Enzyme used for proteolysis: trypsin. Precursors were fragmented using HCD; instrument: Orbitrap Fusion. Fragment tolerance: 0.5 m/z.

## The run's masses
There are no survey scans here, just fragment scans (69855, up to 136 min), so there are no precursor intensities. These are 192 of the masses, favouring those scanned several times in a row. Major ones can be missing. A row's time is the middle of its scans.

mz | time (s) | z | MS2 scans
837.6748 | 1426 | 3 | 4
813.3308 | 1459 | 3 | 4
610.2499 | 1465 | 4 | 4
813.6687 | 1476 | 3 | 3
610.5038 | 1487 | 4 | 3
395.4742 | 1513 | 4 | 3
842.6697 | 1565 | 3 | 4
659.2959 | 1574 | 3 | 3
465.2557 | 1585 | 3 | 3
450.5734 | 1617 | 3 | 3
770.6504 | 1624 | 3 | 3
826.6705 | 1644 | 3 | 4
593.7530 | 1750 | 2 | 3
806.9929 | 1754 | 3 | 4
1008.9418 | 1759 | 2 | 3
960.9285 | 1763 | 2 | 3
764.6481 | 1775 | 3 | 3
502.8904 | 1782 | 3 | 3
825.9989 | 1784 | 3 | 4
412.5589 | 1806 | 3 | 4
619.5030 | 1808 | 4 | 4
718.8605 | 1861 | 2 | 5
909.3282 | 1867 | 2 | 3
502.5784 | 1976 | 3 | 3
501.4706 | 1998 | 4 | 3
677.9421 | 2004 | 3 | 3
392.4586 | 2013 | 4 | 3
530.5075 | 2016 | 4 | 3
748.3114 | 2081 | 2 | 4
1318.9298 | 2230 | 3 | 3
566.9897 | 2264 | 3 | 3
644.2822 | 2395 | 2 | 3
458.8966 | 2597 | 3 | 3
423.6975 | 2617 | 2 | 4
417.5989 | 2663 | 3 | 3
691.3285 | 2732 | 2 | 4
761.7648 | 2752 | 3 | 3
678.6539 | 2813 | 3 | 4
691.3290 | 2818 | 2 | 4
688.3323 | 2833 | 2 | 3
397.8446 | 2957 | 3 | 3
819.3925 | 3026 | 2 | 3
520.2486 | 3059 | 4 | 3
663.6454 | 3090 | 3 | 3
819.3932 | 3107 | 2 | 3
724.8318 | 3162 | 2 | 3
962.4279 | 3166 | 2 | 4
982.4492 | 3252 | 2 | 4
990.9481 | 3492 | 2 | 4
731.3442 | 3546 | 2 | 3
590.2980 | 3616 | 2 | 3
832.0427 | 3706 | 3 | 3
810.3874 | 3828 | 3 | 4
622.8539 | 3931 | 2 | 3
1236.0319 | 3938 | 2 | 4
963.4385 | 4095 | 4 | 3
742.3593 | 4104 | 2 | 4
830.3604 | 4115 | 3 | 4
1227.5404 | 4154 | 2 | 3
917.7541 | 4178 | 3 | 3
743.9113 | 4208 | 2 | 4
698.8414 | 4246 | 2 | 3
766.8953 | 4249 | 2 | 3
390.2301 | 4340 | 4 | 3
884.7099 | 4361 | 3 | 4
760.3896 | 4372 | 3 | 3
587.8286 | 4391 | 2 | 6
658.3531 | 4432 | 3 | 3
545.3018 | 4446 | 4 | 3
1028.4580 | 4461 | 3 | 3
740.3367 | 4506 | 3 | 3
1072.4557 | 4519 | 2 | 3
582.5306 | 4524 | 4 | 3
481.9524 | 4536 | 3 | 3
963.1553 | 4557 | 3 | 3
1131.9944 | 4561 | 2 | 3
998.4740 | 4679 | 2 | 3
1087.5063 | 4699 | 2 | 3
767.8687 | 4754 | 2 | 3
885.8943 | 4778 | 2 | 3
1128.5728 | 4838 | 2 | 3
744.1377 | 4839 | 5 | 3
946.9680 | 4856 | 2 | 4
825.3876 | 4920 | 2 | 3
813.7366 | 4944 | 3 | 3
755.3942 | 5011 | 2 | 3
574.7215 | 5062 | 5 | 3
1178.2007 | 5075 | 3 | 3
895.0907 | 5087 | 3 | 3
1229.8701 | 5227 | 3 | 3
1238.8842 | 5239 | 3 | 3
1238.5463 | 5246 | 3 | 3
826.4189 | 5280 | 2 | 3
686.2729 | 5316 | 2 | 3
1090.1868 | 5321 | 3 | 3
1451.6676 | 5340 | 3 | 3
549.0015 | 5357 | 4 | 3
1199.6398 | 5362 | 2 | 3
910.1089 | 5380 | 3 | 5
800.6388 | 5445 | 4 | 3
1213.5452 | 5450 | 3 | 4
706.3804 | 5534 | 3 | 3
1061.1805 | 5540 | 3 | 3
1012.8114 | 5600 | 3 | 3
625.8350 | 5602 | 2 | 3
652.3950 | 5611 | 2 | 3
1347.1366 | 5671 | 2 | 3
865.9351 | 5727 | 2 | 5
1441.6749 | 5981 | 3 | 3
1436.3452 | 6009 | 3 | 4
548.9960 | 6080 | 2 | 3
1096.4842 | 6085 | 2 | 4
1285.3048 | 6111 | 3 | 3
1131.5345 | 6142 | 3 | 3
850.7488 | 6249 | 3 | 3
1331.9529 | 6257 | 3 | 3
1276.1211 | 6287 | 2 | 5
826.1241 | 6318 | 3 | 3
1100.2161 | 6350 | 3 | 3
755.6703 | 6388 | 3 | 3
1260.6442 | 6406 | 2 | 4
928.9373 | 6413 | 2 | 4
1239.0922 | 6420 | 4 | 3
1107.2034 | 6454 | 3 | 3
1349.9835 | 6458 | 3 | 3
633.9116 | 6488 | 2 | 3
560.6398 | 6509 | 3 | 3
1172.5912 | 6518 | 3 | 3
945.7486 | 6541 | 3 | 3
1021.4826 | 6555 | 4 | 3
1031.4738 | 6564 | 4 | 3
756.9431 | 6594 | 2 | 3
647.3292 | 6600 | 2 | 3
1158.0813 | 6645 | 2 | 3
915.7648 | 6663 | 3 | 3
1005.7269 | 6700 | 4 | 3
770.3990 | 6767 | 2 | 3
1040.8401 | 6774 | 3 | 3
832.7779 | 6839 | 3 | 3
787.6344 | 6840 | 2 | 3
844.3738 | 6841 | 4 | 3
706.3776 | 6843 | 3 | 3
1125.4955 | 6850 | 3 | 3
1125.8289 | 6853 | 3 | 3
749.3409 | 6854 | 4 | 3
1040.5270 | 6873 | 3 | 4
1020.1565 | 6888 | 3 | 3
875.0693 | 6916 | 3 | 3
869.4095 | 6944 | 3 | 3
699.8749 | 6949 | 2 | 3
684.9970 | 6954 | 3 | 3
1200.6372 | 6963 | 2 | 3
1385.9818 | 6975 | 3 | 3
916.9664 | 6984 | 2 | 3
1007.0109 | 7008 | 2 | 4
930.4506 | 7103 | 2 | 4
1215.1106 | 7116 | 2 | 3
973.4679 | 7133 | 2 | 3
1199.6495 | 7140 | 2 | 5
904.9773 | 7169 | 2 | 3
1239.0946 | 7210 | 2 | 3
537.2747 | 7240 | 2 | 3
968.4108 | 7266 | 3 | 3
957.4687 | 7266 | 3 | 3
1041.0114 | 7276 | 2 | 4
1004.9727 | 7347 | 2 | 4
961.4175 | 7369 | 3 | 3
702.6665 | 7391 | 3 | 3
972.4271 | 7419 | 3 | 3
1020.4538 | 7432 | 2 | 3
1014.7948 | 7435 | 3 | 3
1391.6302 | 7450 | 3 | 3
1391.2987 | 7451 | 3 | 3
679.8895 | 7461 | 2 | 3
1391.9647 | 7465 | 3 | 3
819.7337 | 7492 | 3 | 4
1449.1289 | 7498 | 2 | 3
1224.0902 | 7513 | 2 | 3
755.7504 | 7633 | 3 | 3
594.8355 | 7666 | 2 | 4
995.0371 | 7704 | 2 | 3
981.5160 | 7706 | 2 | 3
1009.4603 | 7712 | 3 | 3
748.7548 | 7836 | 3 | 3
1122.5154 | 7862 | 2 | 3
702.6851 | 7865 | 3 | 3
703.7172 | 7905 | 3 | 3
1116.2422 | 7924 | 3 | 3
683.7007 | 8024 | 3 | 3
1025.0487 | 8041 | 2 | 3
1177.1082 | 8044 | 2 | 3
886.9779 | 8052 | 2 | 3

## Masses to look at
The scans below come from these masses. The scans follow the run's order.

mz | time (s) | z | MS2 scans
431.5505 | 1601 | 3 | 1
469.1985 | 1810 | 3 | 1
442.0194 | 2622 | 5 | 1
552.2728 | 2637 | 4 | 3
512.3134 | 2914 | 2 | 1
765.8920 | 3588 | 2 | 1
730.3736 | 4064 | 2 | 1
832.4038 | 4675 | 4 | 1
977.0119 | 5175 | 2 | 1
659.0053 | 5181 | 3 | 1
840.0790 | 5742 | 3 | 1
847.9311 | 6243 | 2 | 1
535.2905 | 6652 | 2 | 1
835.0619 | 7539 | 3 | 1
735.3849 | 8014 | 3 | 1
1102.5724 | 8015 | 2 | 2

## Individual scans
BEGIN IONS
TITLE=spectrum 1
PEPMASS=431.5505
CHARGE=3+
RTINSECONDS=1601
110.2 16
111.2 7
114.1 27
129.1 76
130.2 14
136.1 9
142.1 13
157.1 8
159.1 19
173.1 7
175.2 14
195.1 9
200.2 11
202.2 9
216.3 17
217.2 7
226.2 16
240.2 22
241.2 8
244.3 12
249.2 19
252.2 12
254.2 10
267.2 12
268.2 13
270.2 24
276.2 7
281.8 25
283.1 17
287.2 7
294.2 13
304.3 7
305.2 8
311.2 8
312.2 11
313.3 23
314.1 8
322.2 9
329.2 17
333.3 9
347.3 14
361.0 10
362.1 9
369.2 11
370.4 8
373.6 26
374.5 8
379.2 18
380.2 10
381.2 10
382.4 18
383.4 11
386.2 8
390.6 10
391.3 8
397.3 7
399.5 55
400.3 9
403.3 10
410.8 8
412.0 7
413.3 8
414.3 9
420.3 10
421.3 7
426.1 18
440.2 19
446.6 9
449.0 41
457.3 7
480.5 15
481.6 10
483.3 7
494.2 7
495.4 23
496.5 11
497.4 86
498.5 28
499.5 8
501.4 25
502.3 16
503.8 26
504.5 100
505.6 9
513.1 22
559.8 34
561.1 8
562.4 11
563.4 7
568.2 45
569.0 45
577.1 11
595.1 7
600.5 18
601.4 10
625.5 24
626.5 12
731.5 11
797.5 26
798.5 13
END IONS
Assigned peaks: 175.2 (y1) | 329.2 (y3) | 501.4 (y5) | 600.5 (y6) | 731.5 (y7) | 195.1 (b2) | 294.2 (b3) | 562.4 (b5) | 281.8 (b5++) | 347.3 (b6++) | 559.8 (b11++) | 157.1 (y1-H2O) | 276.2 (b3-H2O)
Best candidate: HGVHMMVATPGR
Reliability: 0.90
Other possibilities: -

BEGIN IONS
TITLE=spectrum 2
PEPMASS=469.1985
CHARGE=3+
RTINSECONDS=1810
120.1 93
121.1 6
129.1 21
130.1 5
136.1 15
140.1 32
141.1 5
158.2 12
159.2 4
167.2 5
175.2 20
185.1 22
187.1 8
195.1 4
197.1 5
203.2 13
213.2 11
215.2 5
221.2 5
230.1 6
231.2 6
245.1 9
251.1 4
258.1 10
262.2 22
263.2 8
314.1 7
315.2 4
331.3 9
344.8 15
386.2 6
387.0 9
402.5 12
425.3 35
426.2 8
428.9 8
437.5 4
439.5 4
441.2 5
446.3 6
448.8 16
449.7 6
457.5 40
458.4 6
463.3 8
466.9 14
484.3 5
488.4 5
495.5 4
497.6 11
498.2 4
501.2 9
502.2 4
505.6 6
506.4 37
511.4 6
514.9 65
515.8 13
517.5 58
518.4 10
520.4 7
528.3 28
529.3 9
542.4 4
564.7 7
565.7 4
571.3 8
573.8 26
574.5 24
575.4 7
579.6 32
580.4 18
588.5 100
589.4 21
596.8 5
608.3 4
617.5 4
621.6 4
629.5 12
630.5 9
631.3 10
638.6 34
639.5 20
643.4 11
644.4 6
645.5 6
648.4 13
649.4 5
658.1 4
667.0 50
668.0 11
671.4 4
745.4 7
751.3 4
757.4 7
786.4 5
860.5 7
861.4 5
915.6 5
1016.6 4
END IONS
Assigned peaks: 175.2 (y1) | 262.2 (y2) | 425.3 (y3) | 528.3 (y4) | 643.4 (y5) | 757.4 (y6) | 457.5 (y7++) | 514.9 (y8++) | 588.5 (y9++) | 638.6 (y10++) | 231.2 (b2) | 158.2 (y1-NH3) | 245.1 (y2-NH3) | 631.3 (b5-H2O) | 203.2 (a2) | 213.2 (b2-H2O or y3++) | 120.1 (imm F) | 136.1 (imm Y) | 426.2 (y3 13C) | 529.3 (y4 13C) | 644.4 (y5 13C)
Best candidate: ETFDRNDCYSR
Reliability: 0.90
Other possibilities: -

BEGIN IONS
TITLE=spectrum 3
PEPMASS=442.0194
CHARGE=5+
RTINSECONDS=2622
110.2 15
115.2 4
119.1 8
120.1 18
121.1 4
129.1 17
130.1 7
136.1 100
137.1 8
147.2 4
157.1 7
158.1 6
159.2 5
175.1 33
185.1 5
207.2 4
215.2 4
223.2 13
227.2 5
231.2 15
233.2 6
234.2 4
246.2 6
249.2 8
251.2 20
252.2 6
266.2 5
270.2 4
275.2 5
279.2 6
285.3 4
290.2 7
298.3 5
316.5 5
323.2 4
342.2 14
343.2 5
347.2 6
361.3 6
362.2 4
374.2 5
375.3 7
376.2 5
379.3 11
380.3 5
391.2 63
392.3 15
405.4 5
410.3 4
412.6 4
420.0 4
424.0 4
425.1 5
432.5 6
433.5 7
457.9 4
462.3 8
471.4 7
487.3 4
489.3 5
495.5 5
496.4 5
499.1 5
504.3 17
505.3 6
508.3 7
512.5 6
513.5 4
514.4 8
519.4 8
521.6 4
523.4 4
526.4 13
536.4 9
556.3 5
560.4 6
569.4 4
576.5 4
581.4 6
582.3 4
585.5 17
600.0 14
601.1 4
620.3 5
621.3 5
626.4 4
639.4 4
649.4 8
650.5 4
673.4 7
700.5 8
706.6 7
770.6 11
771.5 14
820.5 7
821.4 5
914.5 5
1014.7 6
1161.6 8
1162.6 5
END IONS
Assigned peaks: 175.1 (y1) | 290.2 (y2) | 391.2 (y3) | 504.3 (y4) | 266.2 (b2) | 379.3 (b3) | 526.4 (b9++) | 600.0 (b10++) | 770.6 (b13++) | 649.4 (y5-H2O) | 361.3 (b3-H2O) | 110.2 (imm H) | 120.1 (imm F) | 136.1 (imm Y) | 392.3 (y3 13C) | 505.3 (y4 13C) | 650.5 (y5-H2O 13C)
Best candidate: KHLPEATHHFPEDYITDR
Reliability: 0.99
Other possibilities: -

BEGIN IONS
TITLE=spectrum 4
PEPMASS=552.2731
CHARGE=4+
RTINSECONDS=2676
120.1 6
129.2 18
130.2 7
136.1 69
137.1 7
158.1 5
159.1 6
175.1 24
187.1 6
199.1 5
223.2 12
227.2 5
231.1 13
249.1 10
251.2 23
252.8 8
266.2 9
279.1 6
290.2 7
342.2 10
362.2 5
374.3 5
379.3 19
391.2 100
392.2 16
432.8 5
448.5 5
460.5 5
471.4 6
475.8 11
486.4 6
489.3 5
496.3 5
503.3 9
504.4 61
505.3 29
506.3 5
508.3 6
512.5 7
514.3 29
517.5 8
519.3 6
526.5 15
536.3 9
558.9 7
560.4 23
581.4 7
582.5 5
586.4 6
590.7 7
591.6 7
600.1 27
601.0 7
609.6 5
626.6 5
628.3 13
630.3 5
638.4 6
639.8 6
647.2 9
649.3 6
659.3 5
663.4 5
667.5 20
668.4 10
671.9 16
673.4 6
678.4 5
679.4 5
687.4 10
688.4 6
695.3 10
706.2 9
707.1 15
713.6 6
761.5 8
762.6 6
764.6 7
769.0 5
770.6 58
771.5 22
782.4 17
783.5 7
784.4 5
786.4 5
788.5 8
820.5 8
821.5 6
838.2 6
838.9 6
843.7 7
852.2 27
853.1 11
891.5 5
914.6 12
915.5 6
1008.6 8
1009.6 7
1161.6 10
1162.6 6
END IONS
Same neutral mass as scan 3, in a different charge state. Shared peaks include scan 3's b3, b9++, b10++, b13++, y1, y2, y3 and y4.
Assigned peaks: 175.1 (y1) | 290.2 (y2) | 391.2 (y3) | 504.4 (y4) | 667.5 (y5) | 782.4 (y6) | 647.2 (y10++) | 266.2 (b2) | 379.3 (b3) | 526.5 (b9++) | 600.1 (b10++) | 475.8 (b12+++) | 770.6 (b13++) | 514.3 (b13+++) | 852.2 (b14++) | 158.1 (y1-NH3) | 249.1 (b2-NH3) | 362.2 (b3-NH3) | 659.3 (b6-NH3) | 914.6 (y15++ or b8) | 120.1 (imm F) | 136.1 (imm Y) | 392.2 (y3 13C) | 668.4 (y5 13C) | 783.5 (y6 13C)
Best candidate: KHLPEATHHFPEDYITDR
Reliability: 0.99
Other possibilities: -

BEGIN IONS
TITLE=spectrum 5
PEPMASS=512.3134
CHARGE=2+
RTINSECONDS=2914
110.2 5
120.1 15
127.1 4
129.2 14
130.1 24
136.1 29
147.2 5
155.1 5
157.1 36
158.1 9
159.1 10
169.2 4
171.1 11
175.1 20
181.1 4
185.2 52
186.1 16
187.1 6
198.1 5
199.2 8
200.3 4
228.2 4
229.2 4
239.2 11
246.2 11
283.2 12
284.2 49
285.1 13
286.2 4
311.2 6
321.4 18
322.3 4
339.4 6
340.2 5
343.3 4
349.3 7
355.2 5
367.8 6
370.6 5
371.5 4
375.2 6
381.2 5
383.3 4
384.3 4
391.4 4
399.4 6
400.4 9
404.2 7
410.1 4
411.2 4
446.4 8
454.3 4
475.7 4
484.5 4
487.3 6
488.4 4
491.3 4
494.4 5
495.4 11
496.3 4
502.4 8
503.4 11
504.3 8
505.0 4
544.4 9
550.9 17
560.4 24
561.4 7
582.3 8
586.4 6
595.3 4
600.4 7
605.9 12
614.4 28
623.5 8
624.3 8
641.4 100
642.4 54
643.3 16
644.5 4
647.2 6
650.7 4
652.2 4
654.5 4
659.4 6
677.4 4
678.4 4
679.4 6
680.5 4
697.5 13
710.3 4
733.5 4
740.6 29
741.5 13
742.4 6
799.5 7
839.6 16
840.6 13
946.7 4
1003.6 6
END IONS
Assigned peaks: 147.2 (y1) | 246.2 (y2) | 343.3 (y3) | 400.4 (y4) | 487.3 (y5) | 544.4 (y6) | 641.4 (y7) | 321.4 (y7++) | 740.6 (y8) | 839.6 (y9) | 185.2 (b2) | 284.2 (b3) | 129.2 (y1-H2O) | 130.1 (y1-NH3) | 229.2 (y2-NH3) | 623.5 (y7-H2O) | 157.1 (a2) | 355.2 (a4) | 503.4 (prec-H2O++) | 642.4 (y7 13C) | 741.5 (y8 13C)
Best candidate: ALVVPGSGPVK
Reliability: 0.99
Other possibilities: -

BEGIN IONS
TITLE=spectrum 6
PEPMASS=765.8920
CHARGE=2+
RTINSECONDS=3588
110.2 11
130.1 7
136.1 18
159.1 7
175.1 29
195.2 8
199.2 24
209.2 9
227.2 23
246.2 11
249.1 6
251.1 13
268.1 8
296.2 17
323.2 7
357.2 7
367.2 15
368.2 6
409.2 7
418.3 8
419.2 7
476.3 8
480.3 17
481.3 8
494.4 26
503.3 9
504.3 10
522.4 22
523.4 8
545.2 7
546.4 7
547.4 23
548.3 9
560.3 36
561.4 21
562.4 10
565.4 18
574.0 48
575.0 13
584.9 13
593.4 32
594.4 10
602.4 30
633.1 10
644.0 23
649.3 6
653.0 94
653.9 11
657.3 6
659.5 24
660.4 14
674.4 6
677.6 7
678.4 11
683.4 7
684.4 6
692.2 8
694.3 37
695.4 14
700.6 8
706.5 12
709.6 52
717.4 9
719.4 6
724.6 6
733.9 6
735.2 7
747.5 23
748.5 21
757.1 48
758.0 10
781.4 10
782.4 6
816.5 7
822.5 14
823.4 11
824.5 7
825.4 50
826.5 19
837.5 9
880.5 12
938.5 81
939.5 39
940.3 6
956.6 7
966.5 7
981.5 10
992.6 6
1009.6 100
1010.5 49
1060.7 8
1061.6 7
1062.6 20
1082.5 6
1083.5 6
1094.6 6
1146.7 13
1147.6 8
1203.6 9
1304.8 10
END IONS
Assigned peaks: 175.1 (y1) | 418.3 (y3) | 547.4 (y4) | 694.3 (y5) | 825.4 (y6) | 938.5 (y7) | 1009.6 (y8) | 1146.7 (y9) | 574.0 (y9++) | 1203.6 (y10) | 602.4 (y10++) | 1304.8 (y11) | 653.0 (y11++) | 709.6 (y12++) | 227.2 (b2) | 522.4 (b5) | 593.4 (b6) | 706.5 (b7) | 837.5 (b8) | 992.6 (y8-NH3) | 209.2 (b2-H2O) | 367.2 (b4-H2O) | 504.3 (b5-H2O) | 966.5 (b9-H2O) | 199.2 (a2) | 357.2 (a4) | 494.4 (a5) | 956.6 (a9) | 757.1 (prec-H2O++) | 110.2 (imm H) | 523.4 (b5 13C) | 548.3 (y4 13C) | 594.4 (b6 13C) | 695.4 (y5 13C) | 826.5 (y6 13C) | 939.5 (y7 13C) | 1010.5 (y8 13C) | 1147.6 (y9 13C)
Best candidate: ILTGHALMFEQDR
Reliability: 0.99
Other possibilities: -

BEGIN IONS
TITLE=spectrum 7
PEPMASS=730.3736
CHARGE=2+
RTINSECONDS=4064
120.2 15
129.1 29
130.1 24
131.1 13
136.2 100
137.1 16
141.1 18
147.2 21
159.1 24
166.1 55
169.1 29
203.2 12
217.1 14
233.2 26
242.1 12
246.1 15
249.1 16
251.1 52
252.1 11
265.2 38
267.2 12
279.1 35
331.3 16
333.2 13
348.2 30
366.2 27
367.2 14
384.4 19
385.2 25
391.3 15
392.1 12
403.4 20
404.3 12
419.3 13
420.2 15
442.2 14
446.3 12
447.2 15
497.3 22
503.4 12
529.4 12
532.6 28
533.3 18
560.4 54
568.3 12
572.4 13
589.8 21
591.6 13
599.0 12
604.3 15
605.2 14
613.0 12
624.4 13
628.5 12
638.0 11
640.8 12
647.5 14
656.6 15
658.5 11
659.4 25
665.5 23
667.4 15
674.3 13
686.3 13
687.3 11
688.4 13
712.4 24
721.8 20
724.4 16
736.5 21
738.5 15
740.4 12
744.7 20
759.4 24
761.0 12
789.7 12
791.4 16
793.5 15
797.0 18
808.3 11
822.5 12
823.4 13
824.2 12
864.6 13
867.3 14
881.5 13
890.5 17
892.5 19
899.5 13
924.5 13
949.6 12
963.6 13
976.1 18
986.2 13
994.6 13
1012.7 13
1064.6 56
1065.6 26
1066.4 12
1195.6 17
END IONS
Assigned peaks: 166.1 (y1) | 265.2 (y2) | 568.3 (y5) | 667.4 (y6) | 724.4 (y7) | 963.6 (y10) | 384.4 (b3) | 497.3 (b4) | 665.5 (b6) | 736.5 (b7) | 793.5 (b8) | 892.5 (b9) | 949.6 (b10) | 1064.6 (b11) | 647.5 (b6-H2O) | 1065.6 (b11 13C)
Best candidate: LNRLPAAGVGDMVM(+15.99)
Reliability: 0.99
Other possibilities: -

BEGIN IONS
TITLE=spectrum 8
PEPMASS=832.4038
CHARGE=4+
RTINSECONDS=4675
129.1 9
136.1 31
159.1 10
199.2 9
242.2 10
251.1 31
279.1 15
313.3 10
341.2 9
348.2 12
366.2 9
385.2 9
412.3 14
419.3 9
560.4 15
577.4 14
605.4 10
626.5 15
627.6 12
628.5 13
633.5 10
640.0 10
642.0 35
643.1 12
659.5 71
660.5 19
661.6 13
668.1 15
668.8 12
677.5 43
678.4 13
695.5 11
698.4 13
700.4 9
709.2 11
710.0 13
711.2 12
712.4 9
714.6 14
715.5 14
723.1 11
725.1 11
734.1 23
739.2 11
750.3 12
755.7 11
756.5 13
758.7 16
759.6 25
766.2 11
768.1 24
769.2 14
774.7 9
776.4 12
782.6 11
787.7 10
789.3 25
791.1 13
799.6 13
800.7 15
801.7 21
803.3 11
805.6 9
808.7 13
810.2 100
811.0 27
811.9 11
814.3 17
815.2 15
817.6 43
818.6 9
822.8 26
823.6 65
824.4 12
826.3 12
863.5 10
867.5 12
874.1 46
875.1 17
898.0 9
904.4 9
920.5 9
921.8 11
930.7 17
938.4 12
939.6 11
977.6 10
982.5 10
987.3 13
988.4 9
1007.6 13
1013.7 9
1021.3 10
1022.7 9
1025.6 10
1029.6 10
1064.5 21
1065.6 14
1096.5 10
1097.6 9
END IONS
Assigned peaks: 814.3 (y7) | 977.6 (y8) | 1064.5 (y9) | 659.5 (y12++) | 817.6 (y15++) | 874.1 (y16++) | 930.7 (y17++) | 987.3 (y18++) | 1022.7 (y19++) | 739.2 (b7) | 938.4 (b9) | 1096.5 (b11) | 642.0 (b13++) | 677.5 (b14++) | 136.1 (imm Y) | 1065.6 (y9 13C)
Best candidate: DSEGNHVQASAGEALLLSTQPGVSYSEHNLSK picked at isotope +1
Reliability: 0.98
Other possibilities: -

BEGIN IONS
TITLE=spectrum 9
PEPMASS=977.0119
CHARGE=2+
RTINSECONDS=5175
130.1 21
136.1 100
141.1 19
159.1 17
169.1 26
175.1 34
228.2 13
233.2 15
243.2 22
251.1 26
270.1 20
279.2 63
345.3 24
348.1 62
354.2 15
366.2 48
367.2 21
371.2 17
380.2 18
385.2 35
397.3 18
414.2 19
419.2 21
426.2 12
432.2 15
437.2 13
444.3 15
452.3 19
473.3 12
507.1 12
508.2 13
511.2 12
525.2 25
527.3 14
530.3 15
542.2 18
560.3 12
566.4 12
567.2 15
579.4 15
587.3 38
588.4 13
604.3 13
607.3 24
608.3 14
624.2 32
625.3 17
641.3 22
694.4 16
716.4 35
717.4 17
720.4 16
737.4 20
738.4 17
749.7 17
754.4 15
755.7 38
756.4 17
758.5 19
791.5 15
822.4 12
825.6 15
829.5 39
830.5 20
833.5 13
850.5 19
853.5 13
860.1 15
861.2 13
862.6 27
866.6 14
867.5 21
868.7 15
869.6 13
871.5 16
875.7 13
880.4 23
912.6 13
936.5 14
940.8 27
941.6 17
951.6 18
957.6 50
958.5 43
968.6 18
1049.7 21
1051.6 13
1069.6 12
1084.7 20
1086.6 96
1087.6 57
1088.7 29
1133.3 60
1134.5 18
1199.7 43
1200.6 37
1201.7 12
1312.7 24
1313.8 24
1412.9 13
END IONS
Assigned peaks: 175.1 (y1) | 345.3 (y3) | 473.3 (y4) | 587.3 (y5) | 716.4 (y6) | 829.5 (y7) | 957.6 (y8) | 1086.6 (y9) | 1199.7 (y10) | 1312.7 (y11) | 414.2 (b4) | 542.2 (b5) | 641.3 (b6) | 754.4 (b7) | 867.5 (b8) | 1069.6 (y9-NH3) | 525.2 (b5-NH3) | 624.2 (b6-NH3) | 737.4 (b7-NH3) | 588.4 (y5 13C) | 625.3 (b6-NH3 13C) | 717.4 (y6 13C) | 830.5 (y7 13C) | 1087.6 (y9 13C) | 1200.6 (y10 13C) | 1313.8 (y11 13C)
Best candidate: GNNQQVLLEQLENQGIR
Reliability: 0.99
Other possibilities: -

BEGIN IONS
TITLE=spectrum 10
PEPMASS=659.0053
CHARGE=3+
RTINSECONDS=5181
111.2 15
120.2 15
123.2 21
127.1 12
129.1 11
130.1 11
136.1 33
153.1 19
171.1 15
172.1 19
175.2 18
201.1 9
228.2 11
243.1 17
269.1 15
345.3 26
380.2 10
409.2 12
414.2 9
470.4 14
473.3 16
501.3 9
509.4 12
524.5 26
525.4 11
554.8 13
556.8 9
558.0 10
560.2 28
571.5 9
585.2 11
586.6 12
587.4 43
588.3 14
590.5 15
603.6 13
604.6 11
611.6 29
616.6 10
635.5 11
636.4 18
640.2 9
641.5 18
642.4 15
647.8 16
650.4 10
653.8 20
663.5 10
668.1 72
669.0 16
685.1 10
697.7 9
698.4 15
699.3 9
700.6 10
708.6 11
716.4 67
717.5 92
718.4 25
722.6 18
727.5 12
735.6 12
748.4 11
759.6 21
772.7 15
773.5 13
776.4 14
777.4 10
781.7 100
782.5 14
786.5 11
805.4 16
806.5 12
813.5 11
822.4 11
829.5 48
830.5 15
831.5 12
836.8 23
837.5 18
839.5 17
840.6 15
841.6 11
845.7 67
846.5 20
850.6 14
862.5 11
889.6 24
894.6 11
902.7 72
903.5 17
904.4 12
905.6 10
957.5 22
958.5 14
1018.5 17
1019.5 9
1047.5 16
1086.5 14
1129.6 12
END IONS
Against scan 9, this peptide measures about 21.98 Da heavier. The peaks in common include scan 9's b4, y1, y3, y4, y5, y6, y7 and y8.
Assigned peaks: 175.2 (y1) | 345.3 (y3) | 473.3 (y4) | 587.4 (y5) | 716.4 (y6) | 829.5 (y7) | 957.5 (y8) | 554.8 (y9++) | 611.6 (y10++) | 668.1 (y11++) | 717.5 (y12++) | 781.7 (y13++) | 845.7 (y14++) | 902.7 (y15++) | 172.1 (b2) | 414.2 (b4) | 1018.5 (b9) | 698.4 (y6-H2O) | 269.1 (b3-NH3) | 588.3 (y5 13C) | 830.5 (y7 13C) | 958.5 (y8 13C) | 1019.5 (b9 13C)
Best candidate: GNNQQVLLEQLENQGIR with a sodium ion in place of a proton (+21.982 Da) (unlocalised)
Reliability: 0.90
Other possibilities: -

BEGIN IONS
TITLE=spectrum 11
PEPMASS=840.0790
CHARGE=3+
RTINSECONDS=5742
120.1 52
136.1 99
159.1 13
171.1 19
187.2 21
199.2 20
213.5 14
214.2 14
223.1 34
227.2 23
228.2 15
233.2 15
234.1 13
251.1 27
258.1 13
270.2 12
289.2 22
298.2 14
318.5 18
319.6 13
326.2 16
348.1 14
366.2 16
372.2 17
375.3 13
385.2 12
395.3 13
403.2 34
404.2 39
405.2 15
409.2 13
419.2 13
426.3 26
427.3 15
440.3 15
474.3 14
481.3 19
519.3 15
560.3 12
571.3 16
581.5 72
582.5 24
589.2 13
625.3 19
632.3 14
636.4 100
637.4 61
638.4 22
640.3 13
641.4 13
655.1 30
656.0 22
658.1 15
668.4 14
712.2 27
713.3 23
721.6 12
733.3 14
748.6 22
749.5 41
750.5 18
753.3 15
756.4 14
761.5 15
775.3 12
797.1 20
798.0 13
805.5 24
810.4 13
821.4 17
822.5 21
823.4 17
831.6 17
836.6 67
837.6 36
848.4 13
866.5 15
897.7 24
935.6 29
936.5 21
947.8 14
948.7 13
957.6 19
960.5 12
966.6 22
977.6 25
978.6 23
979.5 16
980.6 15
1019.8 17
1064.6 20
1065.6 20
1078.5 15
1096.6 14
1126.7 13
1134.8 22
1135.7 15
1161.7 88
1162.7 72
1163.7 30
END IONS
Assigned peaks: 289.2 (y3) | 426.3 (y4) | 636.4 (y6) | 749.5 (y7) | 836.6 (y8) | 935.6 (y9) | 1064.6 (y10) | 1161.7 (y11) | 581.5 (y11++) | 655.1 (y12++) | 712.2 (y13++) | 761.5 (y14++) | 797.1 (y15++) | 947.8 (y18++) | 1019.8 (y20++) | 1134.8 (y22++) | 251.1 (b2) | 366.2 (b3) | 481.3 (b4) | 625.3 (b6) | 214.2 (y2-H2O) | 409.2 (y4-NH3) | 233.2 (b2-H2O) | 821.4 (b8-H2O) | 1078.5 (b11-H2O) | 223.1 (a2) | 120.1 (imm F) | 136.1 (imm Y) | 750.5 (y7 13C) | 837.6 (y8 13C) | 936.5 (y9 13C) | 1162.7 (y11 13C)
Best candidate: YSDN(+0.98)GSTLSAVNFPEVSLPLHGGR
Reliability: 0.85
Other possibilities: something else (0.15)

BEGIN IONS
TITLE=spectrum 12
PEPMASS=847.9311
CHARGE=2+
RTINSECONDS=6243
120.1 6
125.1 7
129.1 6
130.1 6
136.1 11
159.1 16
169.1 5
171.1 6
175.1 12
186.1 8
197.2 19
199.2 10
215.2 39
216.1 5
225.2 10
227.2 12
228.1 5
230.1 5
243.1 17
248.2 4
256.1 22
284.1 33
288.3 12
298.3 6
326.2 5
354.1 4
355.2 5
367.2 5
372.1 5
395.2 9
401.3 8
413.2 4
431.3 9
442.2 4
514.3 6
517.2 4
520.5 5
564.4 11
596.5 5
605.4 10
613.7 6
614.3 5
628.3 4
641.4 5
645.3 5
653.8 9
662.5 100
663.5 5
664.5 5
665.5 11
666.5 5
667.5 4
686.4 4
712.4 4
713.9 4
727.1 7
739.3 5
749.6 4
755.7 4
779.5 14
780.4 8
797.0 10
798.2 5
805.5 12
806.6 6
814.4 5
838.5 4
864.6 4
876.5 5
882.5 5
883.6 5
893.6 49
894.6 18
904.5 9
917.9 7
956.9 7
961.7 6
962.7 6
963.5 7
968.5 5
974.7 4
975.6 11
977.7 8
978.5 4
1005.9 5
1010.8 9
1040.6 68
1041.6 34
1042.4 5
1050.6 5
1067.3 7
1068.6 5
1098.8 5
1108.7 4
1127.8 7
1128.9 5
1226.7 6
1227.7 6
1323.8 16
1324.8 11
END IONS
Assigned peaks: 175.1 (y1) | 288.3 (y2) | 401.3 (y3) | 564.4 (y4) | 665.5 (y5) | 779.5 (y6) | 893.6 (y7) | 1040.6 (y8) | 1226.7 (y9) | 1323.8 (y10) | 662.5 (y10++) | 243.1 (b2) | 876.5 (y7-NH3) | 225.2 (b2-H2O) | 354.1 (b3-H2O) | 215.2 (a2) | 120.1 (imm F) | 136.1 (imm Y) | 159.1 (imm W) | 666.5 (y5 13C) | 780.4 (y6 13C) | 894.6 (y7 13C) | 1041.6 (y8 13C) | 1324.8 (y10 13C)
Best candidate: EIEPWFNNTYILR
Reliability: 0.99
Other possibilities: -

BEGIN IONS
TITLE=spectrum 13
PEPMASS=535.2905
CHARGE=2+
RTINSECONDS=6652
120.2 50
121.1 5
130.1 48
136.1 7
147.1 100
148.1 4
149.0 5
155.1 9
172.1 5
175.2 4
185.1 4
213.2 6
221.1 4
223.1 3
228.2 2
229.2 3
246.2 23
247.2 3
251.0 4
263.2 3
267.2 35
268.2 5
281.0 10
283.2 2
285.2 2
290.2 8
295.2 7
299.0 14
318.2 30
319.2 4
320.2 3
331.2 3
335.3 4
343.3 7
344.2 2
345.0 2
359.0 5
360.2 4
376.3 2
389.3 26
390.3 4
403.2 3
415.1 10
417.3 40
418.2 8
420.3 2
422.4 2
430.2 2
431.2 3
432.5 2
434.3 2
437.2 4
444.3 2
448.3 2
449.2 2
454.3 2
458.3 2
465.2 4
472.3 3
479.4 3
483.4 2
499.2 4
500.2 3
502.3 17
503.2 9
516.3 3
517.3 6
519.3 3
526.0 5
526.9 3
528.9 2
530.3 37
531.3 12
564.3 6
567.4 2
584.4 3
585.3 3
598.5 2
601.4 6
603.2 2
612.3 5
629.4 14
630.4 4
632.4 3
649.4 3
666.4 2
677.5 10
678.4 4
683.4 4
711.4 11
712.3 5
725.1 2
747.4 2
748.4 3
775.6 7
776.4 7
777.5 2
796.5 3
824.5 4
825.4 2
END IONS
Assigned peaks: 147.1 (y1) | 246.2 (y2) | 458.3 (y4) | 775.6 (y7) | 295.2 (b2) | 612.3 (b5) | 711.4 (b6) | 824.5 (b7) | 130.1 (y1-NH3) | 228.2 (y2-H2O) | 431.2 (b4-H2O) | 267.2 (a2) | 136.1 (imm Y) | 712.3 (b6 13C) | 825.4 (b7 13C)
Best candidate: FFPGYVLVQ
Reliability: 0.99
Other possibilities: -

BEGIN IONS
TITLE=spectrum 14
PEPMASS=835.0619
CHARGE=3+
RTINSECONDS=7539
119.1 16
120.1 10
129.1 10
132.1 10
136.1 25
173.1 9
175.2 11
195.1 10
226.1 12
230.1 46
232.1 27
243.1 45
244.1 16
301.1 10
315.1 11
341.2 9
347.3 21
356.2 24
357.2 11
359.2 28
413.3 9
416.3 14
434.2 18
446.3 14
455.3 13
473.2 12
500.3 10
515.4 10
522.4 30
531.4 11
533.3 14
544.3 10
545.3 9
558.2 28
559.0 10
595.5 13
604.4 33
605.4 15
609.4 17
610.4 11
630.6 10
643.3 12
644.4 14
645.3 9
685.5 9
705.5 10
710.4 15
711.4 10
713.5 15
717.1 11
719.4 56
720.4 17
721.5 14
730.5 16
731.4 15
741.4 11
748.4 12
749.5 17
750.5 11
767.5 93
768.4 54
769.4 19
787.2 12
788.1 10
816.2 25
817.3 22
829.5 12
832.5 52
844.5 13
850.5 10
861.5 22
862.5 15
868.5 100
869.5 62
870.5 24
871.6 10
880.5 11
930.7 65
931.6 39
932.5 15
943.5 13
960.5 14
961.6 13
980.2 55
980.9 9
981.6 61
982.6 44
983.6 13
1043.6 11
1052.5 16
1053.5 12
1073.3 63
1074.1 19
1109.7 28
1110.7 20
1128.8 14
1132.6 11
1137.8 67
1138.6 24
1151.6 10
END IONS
Assigned peaks: 175.2 (y1) | 232.1 (y2) | 347.3 (y3) | 434.2 (y4) | 533.3 (y5) | 604.4 (y6) | 719.4 (y7) | 832.5 (y8) | 931.6 (y9) | 1151.6 (y11) | 816.2 (y16++) | 930.7 (y18++) | 980.2 (y19++) | 1073.3 (y20++) | 1137.8 (y21++) | 230.1 (b2) | 359.2 (b3) | 644.4 (b5) | 1043.6 (b9) | 522.4 (b9++) | 705.5 (b13++) | 416.3 (y4-H2O) | 341.2 (b3-H2O) | 136.1 (imm Y) | 605.4 (y6 13C) | 720.4 (y7 13C) | 932.5 (y9 13C)
Best candidate: TQEWVTQGLSEAGYVIDAVSDGR, carrying a sodium ion in place of a proton (+21.982 Da) at an undetermined site
Reliability: 0.90
Other possibilities: -

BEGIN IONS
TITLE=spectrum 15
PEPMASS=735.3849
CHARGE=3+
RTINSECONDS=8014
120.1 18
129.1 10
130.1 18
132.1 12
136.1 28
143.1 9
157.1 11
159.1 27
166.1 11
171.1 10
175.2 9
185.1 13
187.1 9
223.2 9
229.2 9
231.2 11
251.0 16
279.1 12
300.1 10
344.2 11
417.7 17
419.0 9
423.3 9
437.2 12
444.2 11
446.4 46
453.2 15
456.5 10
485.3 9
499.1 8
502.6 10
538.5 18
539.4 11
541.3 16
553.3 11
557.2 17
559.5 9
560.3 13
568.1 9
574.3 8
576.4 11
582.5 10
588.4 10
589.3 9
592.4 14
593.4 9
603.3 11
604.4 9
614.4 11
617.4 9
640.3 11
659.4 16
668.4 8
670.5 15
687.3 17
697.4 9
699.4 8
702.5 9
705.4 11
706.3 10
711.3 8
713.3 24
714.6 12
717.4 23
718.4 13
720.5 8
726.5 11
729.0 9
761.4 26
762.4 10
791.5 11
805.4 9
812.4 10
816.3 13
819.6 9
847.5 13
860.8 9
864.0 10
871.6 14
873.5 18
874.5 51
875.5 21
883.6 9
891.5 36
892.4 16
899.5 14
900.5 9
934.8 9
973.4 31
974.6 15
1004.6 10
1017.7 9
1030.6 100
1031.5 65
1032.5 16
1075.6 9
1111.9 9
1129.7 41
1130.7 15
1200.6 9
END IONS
Assigned peaks: 132.1 (y1) | 761.4 (y6) | 874.5 (y7) | 973.4 (y8) | 1030.6 (y9) | 1129.7 (y10) | 1200.6 (y11) | 344.2 (b3) | 705.4 (b6) | 891.5 (b8) | 446.4 (b8++) | 1004.6 (b9) | 1075.6 (b10) | 538.5 (b10++) | 574.3 (b5-H2O) | 229.2 (a2) | 120.1 (imm F) | 159.1 (imm W) | 762.4 (y6 13C) | 875.5 (y7 13C) | 892.4 (b8 13C) | 1031.5 (y9 13C) | 1130.7 (y10 13C)
Best candidate: QQSFTIEGLAVGVIRN(+0.98)GDWL
Reliability: 0.90
Other possibilities: -

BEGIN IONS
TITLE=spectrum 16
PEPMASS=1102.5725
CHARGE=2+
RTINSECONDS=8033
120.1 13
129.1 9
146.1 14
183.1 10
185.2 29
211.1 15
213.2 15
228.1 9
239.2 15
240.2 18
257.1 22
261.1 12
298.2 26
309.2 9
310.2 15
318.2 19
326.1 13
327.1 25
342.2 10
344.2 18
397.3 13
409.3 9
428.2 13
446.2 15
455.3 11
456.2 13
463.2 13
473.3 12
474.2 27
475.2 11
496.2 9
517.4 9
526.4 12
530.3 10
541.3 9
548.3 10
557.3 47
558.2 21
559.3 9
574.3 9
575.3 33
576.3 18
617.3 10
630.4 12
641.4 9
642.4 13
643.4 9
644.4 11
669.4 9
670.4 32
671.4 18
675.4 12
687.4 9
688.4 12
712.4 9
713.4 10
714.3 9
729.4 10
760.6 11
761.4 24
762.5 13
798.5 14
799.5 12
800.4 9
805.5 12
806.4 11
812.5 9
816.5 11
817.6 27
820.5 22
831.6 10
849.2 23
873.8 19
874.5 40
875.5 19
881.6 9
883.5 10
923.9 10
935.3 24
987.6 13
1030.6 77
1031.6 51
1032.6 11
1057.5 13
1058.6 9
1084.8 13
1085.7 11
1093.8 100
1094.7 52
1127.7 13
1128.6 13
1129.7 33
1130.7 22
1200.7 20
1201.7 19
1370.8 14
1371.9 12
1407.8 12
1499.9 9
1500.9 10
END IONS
Same neutral mass as scan 15, at another charge and at about the same time. The peaks in common include scan 15's b3, y6, y7, y9, y10 and y11.
Assigned peaks: 318.2 (y2) | 761.4 (y6) | 874.5 (y7) | 1030.6 (y9) | 1129.7 (y10) | 1200.7 (y11) | 1370.8 (y13) | 1499.9 (y14) | 257.1 (b2) | 344.2 (b3) | 239.2 (b2-H2O) | 240.2 (b2-NH3) | 326.1 (b3-H2O) | 327.1 (b3-NH3) | 473.3 (b4-H2O) | 474.2 (b4-NH3) | 574.3 (b5-H2O) | 575.3 (b5-NH3) | 687.4 (b6-H2O) | 688.4 (b6-NH3) | 816.5 (b7-H2O) | 1057.5 (b10-H2O) | 463.2 (a4) | 1093.8 (prec-H2O++) | 120.1 (imm F) | 475.2 (b4-NH3 13C) | 762.5 (y6 13C) | 875.5 (y7 13C) | 1031.6 (y9 13C) | 1130.7 (y10 13C) | 1201.7 (y11 13C) | 1371.9 (y13 13C) | 1500.9 (y14 13C)
Best candidate: QQSFTIEGLAVGVIRN(+0.98)GDWL
Reliability: 0.98
Other possibilities: -

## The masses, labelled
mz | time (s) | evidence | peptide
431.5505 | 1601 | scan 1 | HGVHMMVATPGR
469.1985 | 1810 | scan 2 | ETFDRNDCYSR
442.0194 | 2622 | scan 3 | KHLPEATHHFPEDYITDR
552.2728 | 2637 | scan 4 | KHLPEATHHFPEDYITDR
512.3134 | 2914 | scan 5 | ALVVPGSGPVK
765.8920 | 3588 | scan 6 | ILTGHALMFEQDR
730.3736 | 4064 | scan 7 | LNRLPAAGVGDMVM(+15.99)
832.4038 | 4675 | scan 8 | DSEGNHVQASAGEALLLSTQPGVSYSEHNLSK picked at isotope +1
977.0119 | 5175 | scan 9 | GNNQQVLLEQLENQGIR
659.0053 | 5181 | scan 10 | GNNQQVLLEQLENQGIR with a sodium ion in place of a proton (+21.982 Da) (unlocalised)
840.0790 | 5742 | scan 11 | YSDN(+0.98)GSTLSAVNFPEVSLPLHGGR
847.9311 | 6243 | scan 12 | EIEPWFNNTYILR
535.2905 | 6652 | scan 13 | FFPGYVLVQ
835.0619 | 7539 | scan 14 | TQEWVTQGLSEAGYVIDAVSDGR with a sodium ion in place of a proton (+21.982 Da) (unlocalised)
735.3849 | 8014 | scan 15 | QQSFTIEGLAVGVIRN(+0.98)GDWL
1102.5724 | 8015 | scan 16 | QQSFTIEGLAVGVIRN(+0.98)GDWL